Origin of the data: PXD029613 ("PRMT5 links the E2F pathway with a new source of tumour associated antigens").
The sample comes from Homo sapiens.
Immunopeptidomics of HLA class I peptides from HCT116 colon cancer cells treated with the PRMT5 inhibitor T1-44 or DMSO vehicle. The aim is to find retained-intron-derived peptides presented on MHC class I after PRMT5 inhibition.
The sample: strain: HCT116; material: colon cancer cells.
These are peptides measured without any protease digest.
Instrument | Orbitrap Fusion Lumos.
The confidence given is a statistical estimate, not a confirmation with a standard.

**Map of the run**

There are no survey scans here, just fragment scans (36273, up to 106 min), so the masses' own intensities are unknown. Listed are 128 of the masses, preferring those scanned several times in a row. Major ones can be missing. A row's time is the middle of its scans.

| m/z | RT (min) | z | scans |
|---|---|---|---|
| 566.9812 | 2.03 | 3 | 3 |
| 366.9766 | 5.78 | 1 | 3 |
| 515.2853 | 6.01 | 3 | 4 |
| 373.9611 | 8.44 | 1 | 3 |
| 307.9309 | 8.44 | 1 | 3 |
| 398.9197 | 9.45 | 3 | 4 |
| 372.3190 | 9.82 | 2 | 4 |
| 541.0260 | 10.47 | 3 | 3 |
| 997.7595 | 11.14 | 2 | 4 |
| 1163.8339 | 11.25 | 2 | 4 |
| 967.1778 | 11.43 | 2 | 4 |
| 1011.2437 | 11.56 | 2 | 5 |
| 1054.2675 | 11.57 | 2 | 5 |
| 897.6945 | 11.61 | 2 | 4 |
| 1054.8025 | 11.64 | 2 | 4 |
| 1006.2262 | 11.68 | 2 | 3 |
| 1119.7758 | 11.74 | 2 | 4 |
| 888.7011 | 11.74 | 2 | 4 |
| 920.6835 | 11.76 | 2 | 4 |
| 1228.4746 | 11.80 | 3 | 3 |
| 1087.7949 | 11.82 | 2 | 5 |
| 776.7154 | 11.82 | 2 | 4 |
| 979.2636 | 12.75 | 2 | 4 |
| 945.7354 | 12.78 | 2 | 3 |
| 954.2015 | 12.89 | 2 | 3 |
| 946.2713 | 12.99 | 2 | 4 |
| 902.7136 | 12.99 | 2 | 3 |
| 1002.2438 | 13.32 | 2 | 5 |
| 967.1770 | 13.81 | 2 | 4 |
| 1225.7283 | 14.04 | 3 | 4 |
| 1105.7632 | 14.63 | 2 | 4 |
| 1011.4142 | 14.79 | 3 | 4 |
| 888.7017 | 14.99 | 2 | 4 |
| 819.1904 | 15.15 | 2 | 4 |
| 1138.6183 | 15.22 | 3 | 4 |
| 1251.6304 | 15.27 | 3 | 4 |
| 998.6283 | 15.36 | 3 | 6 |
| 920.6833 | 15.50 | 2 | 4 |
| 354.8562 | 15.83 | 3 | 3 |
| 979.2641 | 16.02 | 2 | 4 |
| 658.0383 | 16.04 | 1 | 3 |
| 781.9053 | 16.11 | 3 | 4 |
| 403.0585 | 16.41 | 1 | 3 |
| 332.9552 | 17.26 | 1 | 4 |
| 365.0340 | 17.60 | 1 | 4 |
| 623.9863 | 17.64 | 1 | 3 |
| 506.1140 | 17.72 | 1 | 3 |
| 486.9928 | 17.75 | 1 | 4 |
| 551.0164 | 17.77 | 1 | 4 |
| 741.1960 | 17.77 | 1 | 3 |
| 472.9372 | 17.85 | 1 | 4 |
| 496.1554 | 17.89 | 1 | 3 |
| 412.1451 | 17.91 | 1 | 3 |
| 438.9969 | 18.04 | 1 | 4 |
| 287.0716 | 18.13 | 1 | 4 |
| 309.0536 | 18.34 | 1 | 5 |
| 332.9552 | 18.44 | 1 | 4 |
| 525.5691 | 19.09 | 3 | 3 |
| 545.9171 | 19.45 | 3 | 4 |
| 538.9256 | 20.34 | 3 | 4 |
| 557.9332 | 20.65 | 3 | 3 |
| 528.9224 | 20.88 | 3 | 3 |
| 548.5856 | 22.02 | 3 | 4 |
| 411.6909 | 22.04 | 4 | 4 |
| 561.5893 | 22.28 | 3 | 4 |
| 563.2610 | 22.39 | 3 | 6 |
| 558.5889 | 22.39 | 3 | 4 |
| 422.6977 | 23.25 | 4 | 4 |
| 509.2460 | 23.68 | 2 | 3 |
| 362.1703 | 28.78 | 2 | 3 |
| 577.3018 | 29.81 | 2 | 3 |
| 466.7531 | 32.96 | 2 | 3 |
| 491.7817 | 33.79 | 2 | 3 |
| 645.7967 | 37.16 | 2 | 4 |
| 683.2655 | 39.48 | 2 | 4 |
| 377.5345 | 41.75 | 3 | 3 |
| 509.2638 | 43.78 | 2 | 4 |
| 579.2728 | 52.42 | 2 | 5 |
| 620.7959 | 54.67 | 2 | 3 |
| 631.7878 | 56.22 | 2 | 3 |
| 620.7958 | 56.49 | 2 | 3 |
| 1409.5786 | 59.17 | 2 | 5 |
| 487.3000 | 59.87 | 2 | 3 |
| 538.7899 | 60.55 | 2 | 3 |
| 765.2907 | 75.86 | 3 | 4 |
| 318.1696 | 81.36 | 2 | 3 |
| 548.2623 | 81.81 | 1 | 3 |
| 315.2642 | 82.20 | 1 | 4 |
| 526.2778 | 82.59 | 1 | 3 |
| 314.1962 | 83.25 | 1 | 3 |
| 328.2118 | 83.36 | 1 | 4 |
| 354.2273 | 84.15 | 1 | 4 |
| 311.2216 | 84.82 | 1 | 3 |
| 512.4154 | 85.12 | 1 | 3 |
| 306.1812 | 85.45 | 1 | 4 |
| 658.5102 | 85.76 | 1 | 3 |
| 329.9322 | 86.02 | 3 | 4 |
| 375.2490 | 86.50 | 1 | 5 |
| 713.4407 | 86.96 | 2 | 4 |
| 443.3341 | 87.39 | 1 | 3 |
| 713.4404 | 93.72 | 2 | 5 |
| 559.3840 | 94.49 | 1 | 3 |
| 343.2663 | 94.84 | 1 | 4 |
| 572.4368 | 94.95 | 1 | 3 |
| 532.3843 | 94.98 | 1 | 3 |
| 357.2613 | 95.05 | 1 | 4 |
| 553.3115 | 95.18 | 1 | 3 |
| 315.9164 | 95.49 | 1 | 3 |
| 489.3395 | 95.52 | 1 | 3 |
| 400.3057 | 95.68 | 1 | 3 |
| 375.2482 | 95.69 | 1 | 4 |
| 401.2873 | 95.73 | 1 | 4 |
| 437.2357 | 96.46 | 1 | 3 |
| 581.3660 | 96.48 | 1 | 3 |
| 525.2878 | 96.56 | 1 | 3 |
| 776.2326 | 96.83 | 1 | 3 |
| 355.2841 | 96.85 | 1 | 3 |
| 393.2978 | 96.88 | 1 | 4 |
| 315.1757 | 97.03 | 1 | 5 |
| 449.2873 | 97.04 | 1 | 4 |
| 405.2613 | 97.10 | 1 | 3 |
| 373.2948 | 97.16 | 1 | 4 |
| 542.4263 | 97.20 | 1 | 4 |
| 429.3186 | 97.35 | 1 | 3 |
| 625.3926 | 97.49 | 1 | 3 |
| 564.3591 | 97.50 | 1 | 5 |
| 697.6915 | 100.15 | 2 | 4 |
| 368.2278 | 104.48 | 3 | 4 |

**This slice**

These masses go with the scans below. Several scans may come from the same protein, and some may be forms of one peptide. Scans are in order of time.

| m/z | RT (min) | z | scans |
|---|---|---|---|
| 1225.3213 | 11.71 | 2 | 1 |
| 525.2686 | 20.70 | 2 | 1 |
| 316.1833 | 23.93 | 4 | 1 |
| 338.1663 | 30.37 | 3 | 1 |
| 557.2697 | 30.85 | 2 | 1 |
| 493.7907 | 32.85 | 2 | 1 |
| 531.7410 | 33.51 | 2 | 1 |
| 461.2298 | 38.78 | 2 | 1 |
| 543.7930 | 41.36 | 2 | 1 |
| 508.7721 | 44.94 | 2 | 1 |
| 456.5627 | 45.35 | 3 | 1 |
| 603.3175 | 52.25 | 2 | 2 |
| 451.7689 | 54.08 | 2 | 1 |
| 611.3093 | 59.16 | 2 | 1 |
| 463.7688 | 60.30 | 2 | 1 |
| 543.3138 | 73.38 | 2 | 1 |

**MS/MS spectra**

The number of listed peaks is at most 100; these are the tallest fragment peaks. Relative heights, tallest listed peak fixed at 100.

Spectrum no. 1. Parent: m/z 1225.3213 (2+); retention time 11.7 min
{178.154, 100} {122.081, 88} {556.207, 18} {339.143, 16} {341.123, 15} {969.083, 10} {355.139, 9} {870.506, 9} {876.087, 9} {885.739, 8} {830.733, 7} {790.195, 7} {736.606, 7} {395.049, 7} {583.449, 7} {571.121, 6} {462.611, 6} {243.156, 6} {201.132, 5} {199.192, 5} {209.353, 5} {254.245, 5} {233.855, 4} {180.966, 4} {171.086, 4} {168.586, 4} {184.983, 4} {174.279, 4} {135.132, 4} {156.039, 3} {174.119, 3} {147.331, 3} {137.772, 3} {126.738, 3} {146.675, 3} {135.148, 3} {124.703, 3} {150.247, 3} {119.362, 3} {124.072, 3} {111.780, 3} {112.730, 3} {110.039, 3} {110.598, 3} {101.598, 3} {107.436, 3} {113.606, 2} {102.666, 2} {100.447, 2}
Match: no peptide assigned

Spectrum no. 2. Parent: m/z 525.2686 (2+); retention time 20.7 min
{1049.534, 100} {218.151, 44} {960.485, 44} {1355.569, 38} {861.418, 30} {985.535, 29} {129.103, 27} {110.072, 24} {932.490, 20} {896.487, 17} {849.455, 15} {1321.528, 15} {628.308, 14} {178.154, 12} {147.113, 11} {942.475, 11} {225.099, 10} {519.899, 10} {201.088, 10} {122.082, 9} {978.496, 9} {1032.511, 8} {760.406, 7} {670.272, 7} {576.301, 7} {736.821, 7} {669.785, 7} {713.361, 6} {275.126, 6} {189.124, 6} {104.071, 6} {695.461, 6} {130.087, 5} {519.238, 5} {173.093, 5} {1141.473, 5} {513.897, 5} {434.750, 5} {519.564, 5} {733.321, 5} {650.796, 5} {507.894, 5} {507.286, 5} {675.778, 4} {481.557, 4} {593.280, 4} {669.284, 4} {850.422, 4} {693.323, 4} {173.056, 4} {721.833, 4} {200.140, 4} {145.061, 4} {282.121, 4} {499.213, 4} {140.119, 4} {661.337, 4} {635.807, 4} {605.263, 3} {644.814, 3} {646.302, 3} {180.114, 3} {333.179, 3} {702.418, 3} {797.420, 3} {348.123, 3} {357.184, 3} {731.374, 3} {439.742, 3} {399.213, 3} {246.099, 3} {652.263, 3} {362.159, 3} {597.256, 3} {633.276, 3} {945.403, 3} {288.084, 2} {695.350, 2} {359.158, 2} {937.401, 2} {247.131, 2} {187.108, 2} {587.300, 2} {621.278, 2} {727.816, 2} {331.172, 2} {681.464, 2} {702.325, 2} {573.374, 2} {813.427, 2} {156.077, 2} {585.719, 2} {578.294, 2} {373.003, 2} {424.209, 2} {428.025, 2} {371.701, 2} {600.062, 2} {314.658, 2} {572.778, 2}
Match: AEM(+15.99)EKQKVA
Estimated probability: 99%
Peak identities: 189.124 y2 | 573.374 y5 | 702.418 y6 | 849.455 y7 | 978.496 y8 | 201.088 b2 | 348.123 b3 | 605.263 b5 | 733.321 b6 | 861.418 b7 | 960.485 b8 | 797.420 b7-CH4SO | 896.487 b8-CH4SO | 942.475 b8-H2O | 173.093 a2 | 932.490 a8 | 1049.534 precursor

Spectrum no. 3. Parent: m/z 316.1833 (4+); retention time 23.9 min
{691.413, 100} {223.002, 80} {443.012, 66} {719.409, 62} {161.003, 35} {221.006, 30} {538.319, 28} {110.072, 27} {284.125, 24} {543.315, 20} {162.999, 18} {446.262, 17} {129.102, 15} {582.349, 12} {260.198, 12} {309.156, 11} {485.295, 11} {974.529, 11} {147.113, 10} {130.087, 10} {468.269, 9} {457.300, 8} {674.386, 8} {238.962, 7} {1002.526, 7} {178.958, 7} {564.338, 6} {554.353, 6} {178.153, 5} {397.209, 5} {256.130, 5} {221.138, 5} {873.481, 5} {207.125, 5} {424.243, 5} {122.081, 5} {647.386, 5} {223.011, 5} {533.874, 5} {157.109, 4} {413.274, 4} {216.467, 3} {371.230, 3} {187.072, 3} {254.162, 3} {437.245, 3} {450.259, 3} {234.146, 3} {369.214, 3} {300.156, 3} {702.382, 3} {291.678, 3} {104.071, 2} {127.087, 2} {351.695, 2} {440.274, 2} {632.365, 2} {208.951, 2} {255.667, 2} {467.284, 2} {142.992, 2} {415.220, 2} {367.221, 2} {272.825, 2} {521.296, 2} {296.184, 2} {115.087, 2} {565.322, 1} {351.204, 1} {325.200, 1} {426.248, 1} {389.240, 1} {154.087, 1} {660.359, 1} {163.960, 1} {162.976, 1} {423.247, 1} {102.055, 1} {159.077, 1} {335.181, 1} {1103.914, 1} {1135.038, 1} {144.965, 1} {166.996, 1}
Match: RRATPHPGELK
Estimated probability: 99%
Peak identities: 147.113 y1 | 260.198 y2 | 389.240 y3 | 446.262 y4 | 543.315 y5 | 157.109 b2²⁺ | 485.295 b4 | 582.349 b5 | 291.678 b5²⁺ | 719.409 b6 | 272.825 b7³⁺ | 873.481 b8 | 437.245 b8²⁺ | 1002.526 b9 | 129.102 y1-H2O | 130.087 y1-NH3 | 371.230 y3-H2O | 296.184 b2-NH3 | 367.221 b3-NH3 | 467.284 b4-H2O | 468.269 b4-NH3 | 234.146 b4-H2O²⁺ | 564.338 b5-H2O | 565.322 b5-NH3 | 702.382 b6-NH3 | 351.204 b6-H2O²⁺ | 351.695 b6-NH3²⁺ | 457.300 a4 | 554.353 a5 | 691.413 a6 | 974.529 a9 | 284.125 PGE internal | 300.156 GEL internal | 397.209 PGEL internal | 426.248 RATP internal | 102.055 imm. E | 110.072 imm. H

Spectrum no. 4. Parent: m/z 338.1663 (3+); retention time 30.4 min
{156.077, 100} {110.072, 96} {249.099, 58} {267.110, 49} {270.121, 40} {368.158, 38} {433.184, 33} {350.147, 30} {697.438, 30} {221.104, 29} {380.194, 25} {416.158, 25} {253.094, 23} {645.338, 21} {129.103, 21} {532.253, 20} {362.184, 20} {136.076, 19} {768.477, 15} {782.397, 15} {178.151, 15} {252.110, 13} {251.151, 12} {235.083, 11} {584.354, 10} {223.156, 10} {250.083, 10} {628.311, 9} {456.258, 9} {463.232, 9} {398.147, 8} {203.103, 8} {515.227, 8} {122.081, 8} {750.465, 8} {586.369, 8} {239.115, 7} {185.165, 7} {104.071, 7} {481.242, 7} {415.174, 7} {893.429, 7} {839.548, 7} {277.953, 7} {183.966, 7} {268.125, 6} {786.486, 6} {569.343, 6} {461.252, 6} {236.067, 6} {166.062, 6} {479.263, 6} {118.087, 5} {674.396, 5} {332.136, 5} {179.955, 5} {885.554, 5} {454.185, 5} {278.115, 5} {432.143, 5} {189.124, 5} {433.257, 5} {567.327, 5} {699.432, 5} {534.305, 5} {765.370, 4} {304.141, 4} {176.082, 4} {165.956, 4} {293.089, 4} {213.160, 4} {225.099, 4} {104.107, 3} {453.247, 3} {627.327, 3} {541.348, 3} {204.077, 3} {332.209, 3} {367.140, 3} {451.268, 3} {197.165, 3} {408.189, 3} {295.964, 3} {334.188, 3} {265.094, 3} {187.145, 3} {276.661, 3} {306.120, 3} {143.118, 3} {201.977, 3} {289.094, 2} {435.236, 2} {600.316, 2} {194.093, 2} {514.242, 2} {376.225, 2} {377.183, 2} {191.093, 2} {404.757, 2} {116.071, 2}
Match: TEHLVYNH
Estimated probability: 99%
Peak identities: 156.077 y1 | 270.121 y2 | 433.184 y3 | 532.253 y4 | 645.338 y5 | 782.397 y6 | 368.158 b3 | 481.242 b4 | 252.110 y2-H2O | 253.094 y2-NH3 | 415.174 y3-H2O | 416.158 y3-NH3 | 514.242 y4-H2O | 515.227 y4-NH3 | 628.311 y5-NH3 | 765.370 y6-NH3 | 893.429 y7-H2O | 350.147 b3-H2O | 463.232 b4-H2O | 203.103 a2 | 453.247 a4 | 185.165 LV-CO internal | 213.160 LV internal | 223.156 HL-CO internal | 239.115 EH-CO internal | 249.099 EH-H2O internal | 251.151 HL internal | 267.110 EH internal | 278.115 YN internal | 362.184 EHL-H2O internal | 376.225 LVY internal | 377.183 VYN internal | 380.194 EHL internal | 479.263 EHLV internal | 110.072 imm. H | 136.076 imm. Y

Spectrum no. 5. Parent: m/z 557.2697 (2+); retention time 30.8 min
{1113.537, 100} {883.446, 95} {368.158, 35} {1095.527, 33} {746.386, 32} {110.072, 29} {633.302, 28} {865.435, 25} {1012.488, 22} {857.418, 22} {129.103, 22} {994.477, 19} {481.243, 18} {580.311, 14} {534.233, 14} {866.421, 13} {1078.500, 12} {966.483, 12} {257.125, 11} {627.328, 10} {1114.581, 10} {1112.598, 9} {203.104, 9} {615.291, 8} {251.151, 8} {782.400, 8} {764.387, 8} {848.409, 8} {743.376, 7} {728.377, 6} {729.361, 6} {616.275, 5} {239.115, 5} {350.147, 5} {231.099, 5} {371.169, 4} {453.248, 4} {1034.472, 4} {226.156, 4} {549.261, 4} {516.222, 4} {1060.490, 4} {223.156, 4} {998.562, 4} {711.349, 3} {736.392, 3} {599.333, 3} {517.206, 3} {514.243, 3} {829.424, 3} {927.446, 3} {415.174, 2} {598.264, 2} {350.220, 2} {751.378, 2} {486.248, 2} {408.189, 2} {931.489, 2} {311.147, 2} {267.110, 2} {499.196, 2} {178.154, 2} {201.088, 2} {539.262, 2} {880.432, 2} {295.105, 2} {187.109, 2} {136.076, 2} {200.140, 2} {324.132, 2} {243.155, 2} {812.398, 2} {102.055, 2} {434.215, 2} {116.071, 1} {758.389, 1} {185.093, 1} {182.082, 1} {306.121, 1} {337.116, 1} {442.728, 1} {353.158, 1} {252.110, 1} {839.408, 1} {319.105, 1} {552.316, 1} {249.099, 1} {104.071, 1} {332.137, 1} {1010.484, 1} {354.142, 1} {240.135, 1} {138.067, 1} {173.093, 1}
Against scan 4, the neutral mass is about 101.05 Da heavier. The peaks in common include that scan's b3 and b4. Moved by the same mass: scan 4's y1 to 257.125 (y2 here), y2 to 371.169 (y3 here), y3 to 534.233 (y4 here), y4 to 633.302 (y5 here), y5 to 746.386 (y6 here).
Match: TEHLVYNHT
Estimated probability: 99%
Peak identities: 257.125 y2 | 371.169 y3 | 534.233 y4 | 633.302 y5 | 746.386 y6 | 883.446 y7 | 1012.488 y8 | 231.099 b2 | 368.158 b3 | 481.243 b4 | 580.311 b5 | 743.376 b6 | 857.418 b7 | 994.477 b8 | 102.055 y1-H2O | 239.115 y2-H2O | 353.158 y3-H2O | 354.142 y3-NH3 | 516.222 y4-H2O | 517.206 y4-NH3 | 615.291 y5-H2O | 616.275 y5-NH3 | 728.377 y6-H2O | 729.361 y6-NH3 | 865.435 y7-H2O | 866.421 y7-NH3 | 350.147 b3-H2O | 839.408 b7-H2O | 203.104 a2 | 453.248 a4 | 552.316 a5 | 829.424 a7 | 966.483 a8 | 1113.537 precursor | 223.156 HL-CO internal | 249.099 EH-H2O internal | 251.151 HL internal | 252.110 NH internal | 267.110 EH internal | 350.220 HLV internal | 415.174 YNH internal | 514.243 VYNH internal | 110.072 imm. H | 136.076 imm. Y

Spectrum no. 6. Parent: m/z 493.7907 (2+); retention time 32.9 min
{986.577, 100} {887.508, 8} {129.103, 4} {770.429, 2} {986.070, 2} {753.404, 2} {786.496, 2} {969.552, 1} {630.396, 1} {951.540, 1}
Match: AERSGLRVV
Estimated probability: 90%
Peak identities: 630.396 y6 | 786.496 y7 | 770.429 b7 | 753.404 b7-NH3 | 986.577 precursor

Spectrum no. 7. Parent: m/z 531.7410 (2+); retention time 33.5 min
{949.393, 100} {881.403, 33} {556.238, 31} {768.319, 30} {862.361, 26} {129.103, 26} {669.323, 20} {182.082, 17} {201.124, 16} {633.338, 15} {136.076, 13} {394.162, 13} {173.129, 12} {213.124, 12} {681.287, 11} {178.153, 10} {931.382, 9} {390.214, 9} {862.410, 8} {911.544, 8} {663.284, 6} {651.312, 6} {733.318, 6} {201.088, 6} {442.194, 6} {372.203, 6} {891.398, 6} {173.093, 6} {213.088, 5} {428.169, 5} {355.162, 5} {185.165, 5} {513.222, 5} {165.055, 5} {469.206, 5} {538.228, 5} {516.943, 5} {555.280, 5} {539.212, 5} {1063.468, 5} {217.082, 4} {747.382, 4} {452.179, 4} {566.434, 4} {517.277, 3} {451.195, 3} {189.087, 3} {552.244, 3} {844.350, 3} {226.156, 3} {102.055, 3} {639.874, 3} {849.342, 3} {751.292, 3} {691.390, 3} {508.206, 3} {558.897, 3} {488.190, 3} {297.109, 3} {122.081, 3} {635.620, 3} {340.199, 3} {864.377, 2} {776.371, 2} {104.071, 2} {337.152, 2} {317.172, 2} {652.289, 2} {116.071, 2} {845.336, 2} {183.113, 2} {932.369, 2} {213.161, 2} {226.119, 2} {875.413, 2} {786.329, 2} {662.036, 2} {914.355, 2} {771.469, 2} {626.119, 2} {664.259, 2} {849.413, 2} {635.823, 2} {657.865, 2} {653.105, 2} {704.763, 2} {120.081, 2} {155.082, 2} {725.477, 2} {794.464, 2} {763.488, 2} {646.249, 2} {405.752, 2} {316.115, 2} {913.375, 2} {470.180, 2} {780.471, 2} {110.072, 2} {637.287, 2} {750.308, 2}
Match: ESLPQNPDY
Estimated probability: 99%
Peak identities: 182.082 y1 | 297.109 y2 | 394.162 y3 | 508.206 y4 | 733.318 y6 | 217.082 b2 | 555.280 b5 | 669.323 b6 | 881.403 b8 | 651.312 b6-H2O | 864.377 b8-NH3 | 102.055 a1 | 189.087 a2 | 136.076 imm. Y

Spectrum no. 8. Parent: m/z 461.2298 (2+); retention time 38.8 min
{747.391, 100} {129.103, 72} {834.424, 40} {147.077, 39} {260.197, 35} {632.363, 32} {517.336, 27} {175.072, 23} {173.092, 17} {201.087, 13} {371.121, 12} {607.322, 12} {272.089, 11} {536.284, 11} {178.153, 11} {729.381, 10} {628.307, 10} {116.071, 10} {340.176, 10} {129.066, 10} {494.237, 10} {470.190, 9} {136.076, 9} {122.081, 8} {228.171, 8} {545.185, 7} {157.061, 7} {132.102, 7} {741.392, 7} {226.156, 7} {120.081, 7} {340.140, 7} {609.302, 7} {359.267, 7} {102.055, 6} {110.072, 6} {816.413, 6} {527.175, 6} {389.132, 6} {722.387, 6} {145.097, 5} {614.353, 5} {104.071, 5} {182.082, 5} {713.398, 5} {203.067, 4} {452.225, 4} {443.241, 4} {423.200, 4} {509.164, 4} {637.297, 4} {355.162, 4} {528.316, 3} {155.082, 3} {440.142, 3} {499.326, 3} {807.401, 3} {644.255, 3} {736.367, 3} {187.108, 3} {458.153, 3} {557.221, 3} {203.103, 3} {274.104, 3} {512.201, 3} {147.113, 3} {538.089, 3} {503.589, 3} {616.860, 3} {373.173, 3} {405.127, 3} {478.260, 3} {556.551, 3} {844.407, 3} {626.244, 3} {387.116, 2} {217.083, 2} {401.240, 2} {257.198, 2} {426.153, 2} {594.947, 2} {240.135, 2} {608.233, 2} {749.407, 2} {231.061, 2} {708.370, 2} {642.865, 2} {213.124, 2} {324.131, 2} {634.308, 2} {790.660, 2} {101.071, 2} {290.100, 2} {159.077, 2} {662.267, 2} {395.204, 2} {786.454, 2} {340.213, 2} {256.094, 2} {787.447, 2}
Match: SSDDGTVKI
Estimated probability: 85%
Competing matches: SSDDGTVKL - 15%
Peak identities (top candidate): 132.102 y1 | 260.197 y2 | 359.267 y3 | 517.336 y5 | 632.363 y6 | 747.391 y7 | 834.424 y8 | 175.072 b2 | 290.100 b3 | 405.127 b4 | 662.267 b7 | 499.326 y5-H2O | 614.353 y6-H2O | 729.381 y7-H2O | 816.413 y8-H2O | 157.061 b2-H2O | 272.089 b3-H2O | 387.116 b4-H2O | 545.185 b6-H2O | 644.255 b7-H2O | 147.077 a2 | 452.225 precursor-H2O²⁺ | 159.077 GT internal | 203.067 SD internal | 228.171 VK internal | 231.061 DD internal | 256.094 DGT-H2O internal | 274.104 DGT internal | 373.173 DGTV internal | 389.132 DDGT internal

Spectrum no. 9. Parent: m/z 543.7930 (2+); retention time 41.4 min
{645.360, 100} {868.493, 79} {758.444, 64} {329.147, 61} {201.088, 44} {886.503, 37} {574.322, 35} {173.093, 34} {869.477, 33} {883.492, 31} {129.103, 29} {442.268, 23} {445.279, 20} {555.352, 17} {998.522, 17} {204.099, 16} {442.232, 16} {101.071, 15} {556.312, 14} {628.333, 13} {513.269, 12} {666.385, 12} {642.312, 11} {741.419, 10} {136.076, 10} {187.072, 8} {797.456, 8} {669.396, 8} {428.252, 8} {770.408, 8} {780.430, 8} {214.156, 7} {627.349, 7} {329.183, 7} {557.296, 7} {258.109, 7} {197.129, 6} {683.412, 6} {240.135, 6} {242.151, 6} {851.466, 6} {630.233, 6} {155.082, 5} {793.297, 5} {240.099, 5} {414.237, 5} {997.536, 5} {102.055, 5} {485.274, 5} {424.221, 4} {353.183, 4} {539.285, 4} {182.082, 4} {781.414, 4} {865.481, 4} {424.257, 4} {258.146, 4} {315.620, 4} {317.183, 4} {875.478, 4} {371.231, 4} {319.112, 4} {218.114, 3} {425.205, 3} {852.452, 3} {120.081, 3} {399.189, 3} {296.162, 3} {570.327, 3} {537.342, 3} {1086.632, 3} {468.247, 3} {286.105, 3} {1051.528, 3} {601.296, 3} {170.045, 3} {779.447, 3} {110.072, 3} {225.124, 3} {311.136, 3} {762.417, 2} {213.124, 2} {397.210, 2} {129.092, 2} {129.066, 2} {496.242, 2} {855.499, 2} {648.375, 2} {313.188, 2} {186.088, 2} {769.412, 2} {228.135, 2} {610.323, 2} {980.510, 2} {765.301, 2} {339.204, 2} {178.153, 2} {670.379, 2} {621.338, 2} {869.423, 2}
Match: AEQLAEKINA
Estimated probability: 99%
Peak identities: 204.099 y2 | 317.183 y3 | 445.279 y4 | 574.322 y5 | 645.360 y6 | 758.444 y7 | 886.503 y8 | 201.088 b2 | 329.147 b3 | 442.232 b4 | 513.269 b5 | 642.312 b6 | 770.408 b7 | 883.492 b8 | 997.536 b9 | 186.088 y2-H2O | 187.072 y2-NH3 | 428.252 y4-NH3 | 556.312 y5-H2O | 557.296 y5-NH3 | 627.349 y6-H2O | 628.333 y6-NH3 | 741.419 y7-NH3 | 868.493 y8-H2O | 869.477 y8-NH3 | 998.522 y9-NH3 | 311.136 b3-H2O | 424.221 b4-H2O | 425.205 b4-NH3 | 496.242 b5-NH3 | 865.481 b8-H2O | 980.510 b9-NH3 | 173.093 a2 | 414.237 a4 | 485.274 a5 | 855.499 a8 | 214.156 QL-CO internal | 228.135 IN internal | 240.099 EQ-H2O internal | 240.135 EK-H2O internal | 242.151 QL internal | 258.109 EQ internal | 258.146 EK internal | 313.188 QLA internal | 329.183 AEK internal | 371.231 EKI internal | 442.268 LAEK internal | 101.071 imm. Q | 102.055 imm. E

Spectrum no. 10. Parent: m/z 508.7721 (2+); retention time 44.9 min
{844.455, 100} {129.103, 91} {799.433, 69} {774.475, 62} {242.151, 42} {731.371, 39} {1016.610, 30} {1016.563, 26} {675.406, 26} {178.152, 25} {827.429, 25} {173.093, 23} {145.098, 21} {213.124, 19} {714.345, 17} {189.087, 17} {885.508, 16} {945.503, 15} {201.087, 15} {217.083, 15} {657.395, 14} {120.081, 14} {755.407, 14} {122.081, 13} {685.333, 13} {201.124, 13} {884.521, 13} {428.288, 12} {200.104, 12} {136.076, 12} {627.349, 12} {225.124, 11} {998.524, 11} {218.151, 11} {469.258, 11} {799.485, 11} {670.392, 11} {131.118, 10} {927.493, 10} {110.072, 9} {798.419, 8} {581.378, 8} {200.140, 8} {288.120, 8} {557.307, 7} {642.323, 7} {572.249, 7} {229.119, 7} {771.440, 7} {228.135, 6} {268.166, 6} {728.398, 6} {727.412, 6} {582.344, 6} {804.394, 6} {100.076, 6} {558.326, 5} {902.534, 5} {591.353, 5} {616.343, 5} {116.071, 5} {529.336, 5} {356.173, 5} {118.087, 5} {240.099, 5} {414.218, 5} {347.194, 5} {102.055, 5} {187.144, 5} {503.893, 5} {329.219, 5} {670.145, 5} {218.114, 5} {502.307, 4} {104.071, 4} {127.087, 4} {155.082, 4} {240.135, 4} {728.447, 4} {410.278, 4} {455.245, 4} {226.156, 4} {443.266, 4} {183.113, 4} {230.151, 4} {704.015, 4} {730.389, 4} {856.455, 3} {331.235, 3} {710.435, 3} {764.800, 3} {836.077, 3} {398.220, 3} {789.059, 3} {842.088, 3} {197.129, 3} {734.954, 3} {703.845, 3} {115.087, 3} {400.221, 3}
Match: ATLDRLEQA
Estimated probability: 99%
Peak identities: 218.114 y2 | 616.343 y5 | 731.371 y6 | 844.455 y7 | 945.503 y8 | 173.093 b2 | 557.307 b5 | 670.392 b6 | 799.433 b7 | 400.221 b7²⁺ | 927.493 b8 | 200.104 y2-H2O | 201.087 y2-NH3 | 714.345 y6-NH3 | 827.429 y7-NH3 | 414.218 y7-NH3²⁺ | 155.082 b2-H2O | 268.166 b3-H2O | 455.245 b8-H2O²⁺ | 145.098 a2 | 771.440 a7 | 102.055 imm. E
Another precursor seems to contribute: SEAFHLIKA [z=2] - 217.083 b2 | 218.151 y2 | 288.120 b3 | 331.235 y3 | 572.249 b5 | 581.378 y5 | 685.333 b6 | 728.447 y6 | 798.419 b7 | 799.485 y7

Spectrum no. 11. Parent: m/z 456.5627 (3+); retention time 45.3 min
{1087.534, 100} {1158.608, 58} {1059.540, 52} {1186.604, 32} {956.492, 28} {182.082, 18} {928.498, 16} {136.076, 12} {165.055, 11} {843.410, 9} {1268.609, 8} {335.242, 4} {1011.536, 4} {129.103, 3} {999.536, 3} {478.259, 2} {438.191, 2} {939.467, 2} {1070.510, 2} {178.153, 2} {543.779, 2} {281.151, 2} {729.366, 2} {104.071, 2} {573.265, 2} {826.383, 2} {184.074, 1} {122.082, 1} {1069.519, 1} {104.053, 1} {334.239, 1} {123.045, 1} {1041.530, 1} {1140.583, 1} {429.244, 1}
Match: VSDRDRNLMVY
Estimated probability: 99%
Peak identities: 182.082 y1 | 281.151 y2 | 1268.609 y10 | 573.265 b5 | 729.366 b6 | 843.410 b7 | 956.492 b8 | 1087.534 b9 | 1186.604 b10 | 826.383 b7-NH3 | 939.467 b8-NH3 | 1069.519 b9-H2O | 1070.510 b9-NH3 | 928.498 a8 | 1059.540 a9 | 1158.608 a10 | 104.053 imm. M | 136.076 imm. Y

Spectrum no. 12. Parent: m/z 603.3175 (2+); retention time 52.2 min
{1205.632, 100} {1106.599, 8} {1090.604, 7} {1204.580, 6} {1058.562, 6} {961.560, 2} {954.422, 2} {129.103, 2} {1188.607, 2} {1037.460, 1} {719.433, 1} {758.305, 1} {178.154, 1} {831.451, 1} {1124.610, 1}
Match: DELEGRRIAF
Estimated probability: 90%
Peak identities: 719.433 y6 | 961.560 y8 | 1090.604 y9 | 831.451 y7-NH3 | 1205.632 precursor

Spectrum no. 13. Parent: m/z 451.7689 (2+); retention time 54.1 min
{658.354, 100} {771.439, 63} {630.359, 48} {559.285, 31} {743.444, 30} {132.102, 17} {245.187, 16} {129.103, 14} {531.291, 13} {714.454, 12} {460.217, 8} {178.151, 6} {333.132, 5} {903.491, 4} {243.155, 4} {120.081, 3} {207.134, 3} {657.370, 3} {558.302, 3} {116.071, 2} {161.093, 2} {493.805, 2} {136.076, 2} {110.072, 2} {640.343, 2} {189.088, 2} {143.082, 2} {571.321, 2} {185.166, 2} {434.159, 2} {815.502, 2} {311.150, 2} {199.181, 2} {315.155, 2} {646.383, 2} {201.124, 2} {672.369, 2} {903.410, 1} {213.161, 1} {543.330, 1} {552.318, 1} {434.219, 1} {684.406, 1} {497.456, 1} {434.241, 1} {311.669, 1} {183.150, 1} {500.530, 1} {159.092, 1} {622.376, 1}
Match: STDRVVLI
Estimated probability: 99%
Peak identities: 132.102 y1 | 245.187 y2 | 714.454 y6 | 815.502 y7 | 189.088 b2 | 460.217 b4 | 559.285 b5 | 658.354 b6 | 771.439 b7 | 640.343 b6-H2O | 161.093 a2 | 531.291 a5 | 630.359 a6 | 743.444 a7 | 185.166 VL-CO internal | 213.161 VL internal

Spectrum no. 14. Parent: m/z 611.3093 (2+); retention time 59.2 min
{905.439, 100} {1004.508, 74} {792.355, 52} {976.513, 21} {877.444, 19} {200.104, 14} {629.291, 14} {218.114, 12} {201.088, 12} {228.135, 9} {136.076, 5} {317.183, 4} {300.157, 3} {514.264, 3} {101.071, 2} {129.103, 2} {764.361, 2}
Match: REIDDYIVQA
Estimated probability: 99%
Peak identities: 218.114 y2 | 317.183 y3 | 514.264 b4 | 629.291 b5 | 792.355 b6 | 905.439 b7 | 1004.508 b8 | 200.104 y2-H2O | 201.088 y2-NH3 | 300.157 y3-NH3 | 764.361 a6 | 877.444 a7 | 976.513 a8 | 228.135 VQ internal | 101.071 imm. Q | 136.076 imm. Y

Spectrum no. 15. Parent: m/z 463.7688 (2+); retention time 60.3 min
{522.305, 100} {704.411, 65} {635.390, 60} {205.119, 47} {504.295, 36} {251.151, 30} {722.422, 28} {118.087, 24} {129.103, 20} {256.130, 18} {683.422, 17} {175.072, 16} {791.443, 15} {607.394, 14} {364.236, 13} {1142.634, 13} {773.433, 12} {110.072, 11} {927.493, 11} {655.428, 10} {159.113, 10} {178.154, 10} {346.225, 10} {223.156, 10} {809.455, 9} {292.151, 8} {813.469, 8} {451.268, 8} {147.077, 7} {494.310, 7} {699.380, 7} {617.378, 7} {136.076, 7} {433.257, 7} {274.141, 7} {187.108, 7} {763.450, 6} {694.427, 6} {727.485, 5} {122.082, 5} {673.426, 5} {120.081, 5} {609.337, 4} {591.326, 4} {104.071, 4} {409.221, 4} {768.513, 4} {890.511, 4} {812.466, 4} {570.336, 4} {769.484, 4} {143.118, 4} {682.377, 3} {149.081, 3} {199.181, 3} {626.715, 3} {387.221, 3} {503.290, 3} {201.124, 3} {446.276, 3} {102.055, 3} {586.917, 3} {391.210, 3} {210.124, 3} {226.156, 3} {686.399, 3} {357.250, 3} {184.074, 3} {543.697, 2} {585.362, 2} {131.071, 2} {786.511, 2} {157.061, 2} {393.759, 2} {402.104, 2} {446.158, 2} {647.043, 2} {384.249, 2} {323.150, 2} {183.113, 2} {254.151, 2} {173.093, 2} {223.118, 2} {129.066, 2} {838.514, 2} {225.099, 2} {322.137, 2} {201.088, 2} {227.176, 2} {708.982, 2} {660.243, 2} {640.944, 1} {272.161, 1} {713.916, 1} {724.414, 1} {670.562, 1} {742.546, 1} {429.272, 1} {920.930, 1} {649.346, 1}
Match: HLLSAISSV
Estimated probability: 99%
Peak identities: 118.087 y1 | 205.119 y2 | 292.151 y3 | 251.151 b2 | 364.236 b3 | 451.268 b4 | 522.305 b5 | 635.390 b6 | 722.422 b7 | 809.455 b8 | 187.108 y2-H2O | 274.141 y3-H2O | 387.221 y4-H2O | 346.225 b3-H2O | 433.257 b4-H2O | 504.295 b5-H2O | 617.378 b6-H2O | 704.411 b7-H2O | 791.443 b8-H2O | 223.156 a2 | 494.310 a5 | 607.394 a6 | 694.427 a7 | 147.077 SS-CO internal | 157.061 SS-H2O internal | 175.072 SS internal | 183.113 LS-H2O internal | 199.181 LL-CO internal | 201.124 LS internal | 227.176 LL internal | 254.151 LSA-H2O internal | 272.161 LSA internal | 110.072 imm. H

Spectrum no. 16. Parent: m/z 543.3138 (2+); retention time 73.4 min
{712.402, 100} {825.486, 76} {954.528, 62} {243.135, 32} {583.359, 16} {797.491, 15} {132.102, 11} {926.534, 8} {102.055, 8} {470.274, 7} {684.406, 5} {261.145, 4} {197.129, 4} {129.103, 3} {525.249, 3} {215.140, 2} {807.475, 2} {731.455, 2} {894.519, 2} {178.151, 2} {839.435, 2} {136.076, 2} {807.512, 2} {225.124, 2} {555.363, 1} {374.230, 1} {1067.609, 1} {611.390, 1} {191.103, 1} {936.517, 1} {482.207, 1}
Match: RLAELELEL
Estimated probability: 99%
Peak identities: 132.102 y1 | 261.145 y2 | 374.230 y3 | 470.274 b4 | 583.359 b5 | 712.402 b6 | 825.486 b7 | 954.528 b8 | 243.135 y2-H2O | 807.475 b7-H2O | 936.517 b8-H2O | 555.363 a5 | 684.406 a6 | 797.491 a7 | 926.534 a8 | 102.055 imm. E

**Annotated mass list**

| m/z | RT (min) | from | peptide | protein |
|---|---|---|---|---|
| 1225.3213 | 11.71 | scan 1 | unassigned | - |
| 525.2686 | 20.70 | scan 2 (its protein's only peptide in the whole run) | AEM(+15.99)EKQKVA | PTPN23 (rests on one peptide) |
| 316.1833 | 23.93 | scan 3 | RRATPHPGELK | LRRC1 |
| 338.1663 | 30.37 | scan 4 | TEHLVYNH | SPINT1 |
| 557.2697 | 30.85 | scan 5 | TEHLVYNHT | SPINT1 |
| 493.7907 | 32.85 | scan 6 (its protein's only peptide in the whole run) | AERSGLRVV | SPR (rests on one peptide) |
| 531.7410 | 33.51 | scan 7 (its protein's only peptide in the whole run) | ESLPQNPDY | CDC37L1 (rests on one peptide) |
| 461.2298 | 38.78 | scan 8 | SSDDGTVKI | GEMIN5 (or a close relative) |
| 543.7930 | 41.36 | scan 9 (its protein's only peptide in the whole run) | AEQLAEKINA | DDX46 (rests on one peptide) |
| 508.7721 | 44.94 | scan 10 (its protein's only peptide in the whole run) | ATLDRLEQA | METTL27 (rests on one peptide) |
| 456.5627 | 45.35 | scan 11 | VSDRDRNLMVY | CPSF1 |
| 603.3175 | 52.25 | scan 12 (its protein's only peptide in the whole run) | DELEGRRIAF | OGFOD1 (rests on one peptide) |
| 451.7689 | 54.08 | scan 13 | STDRVVLI | HNRNPK |
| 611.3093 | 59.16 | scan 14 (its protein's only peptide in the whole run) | REIDDYIVQA | REEP3 (rests on one peptide) |
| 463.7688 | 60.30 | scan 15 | HLLSAISSV | MTREX |
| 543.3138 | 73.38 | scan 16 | RLAELELEL | DIP2C |

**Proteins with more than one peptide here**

- Scans 4 and 5: 2 peptides of Kunitz-type protease inhibitor 1 (SPINT1, O43278). These scans cover residues 517-525 of its 529 residues.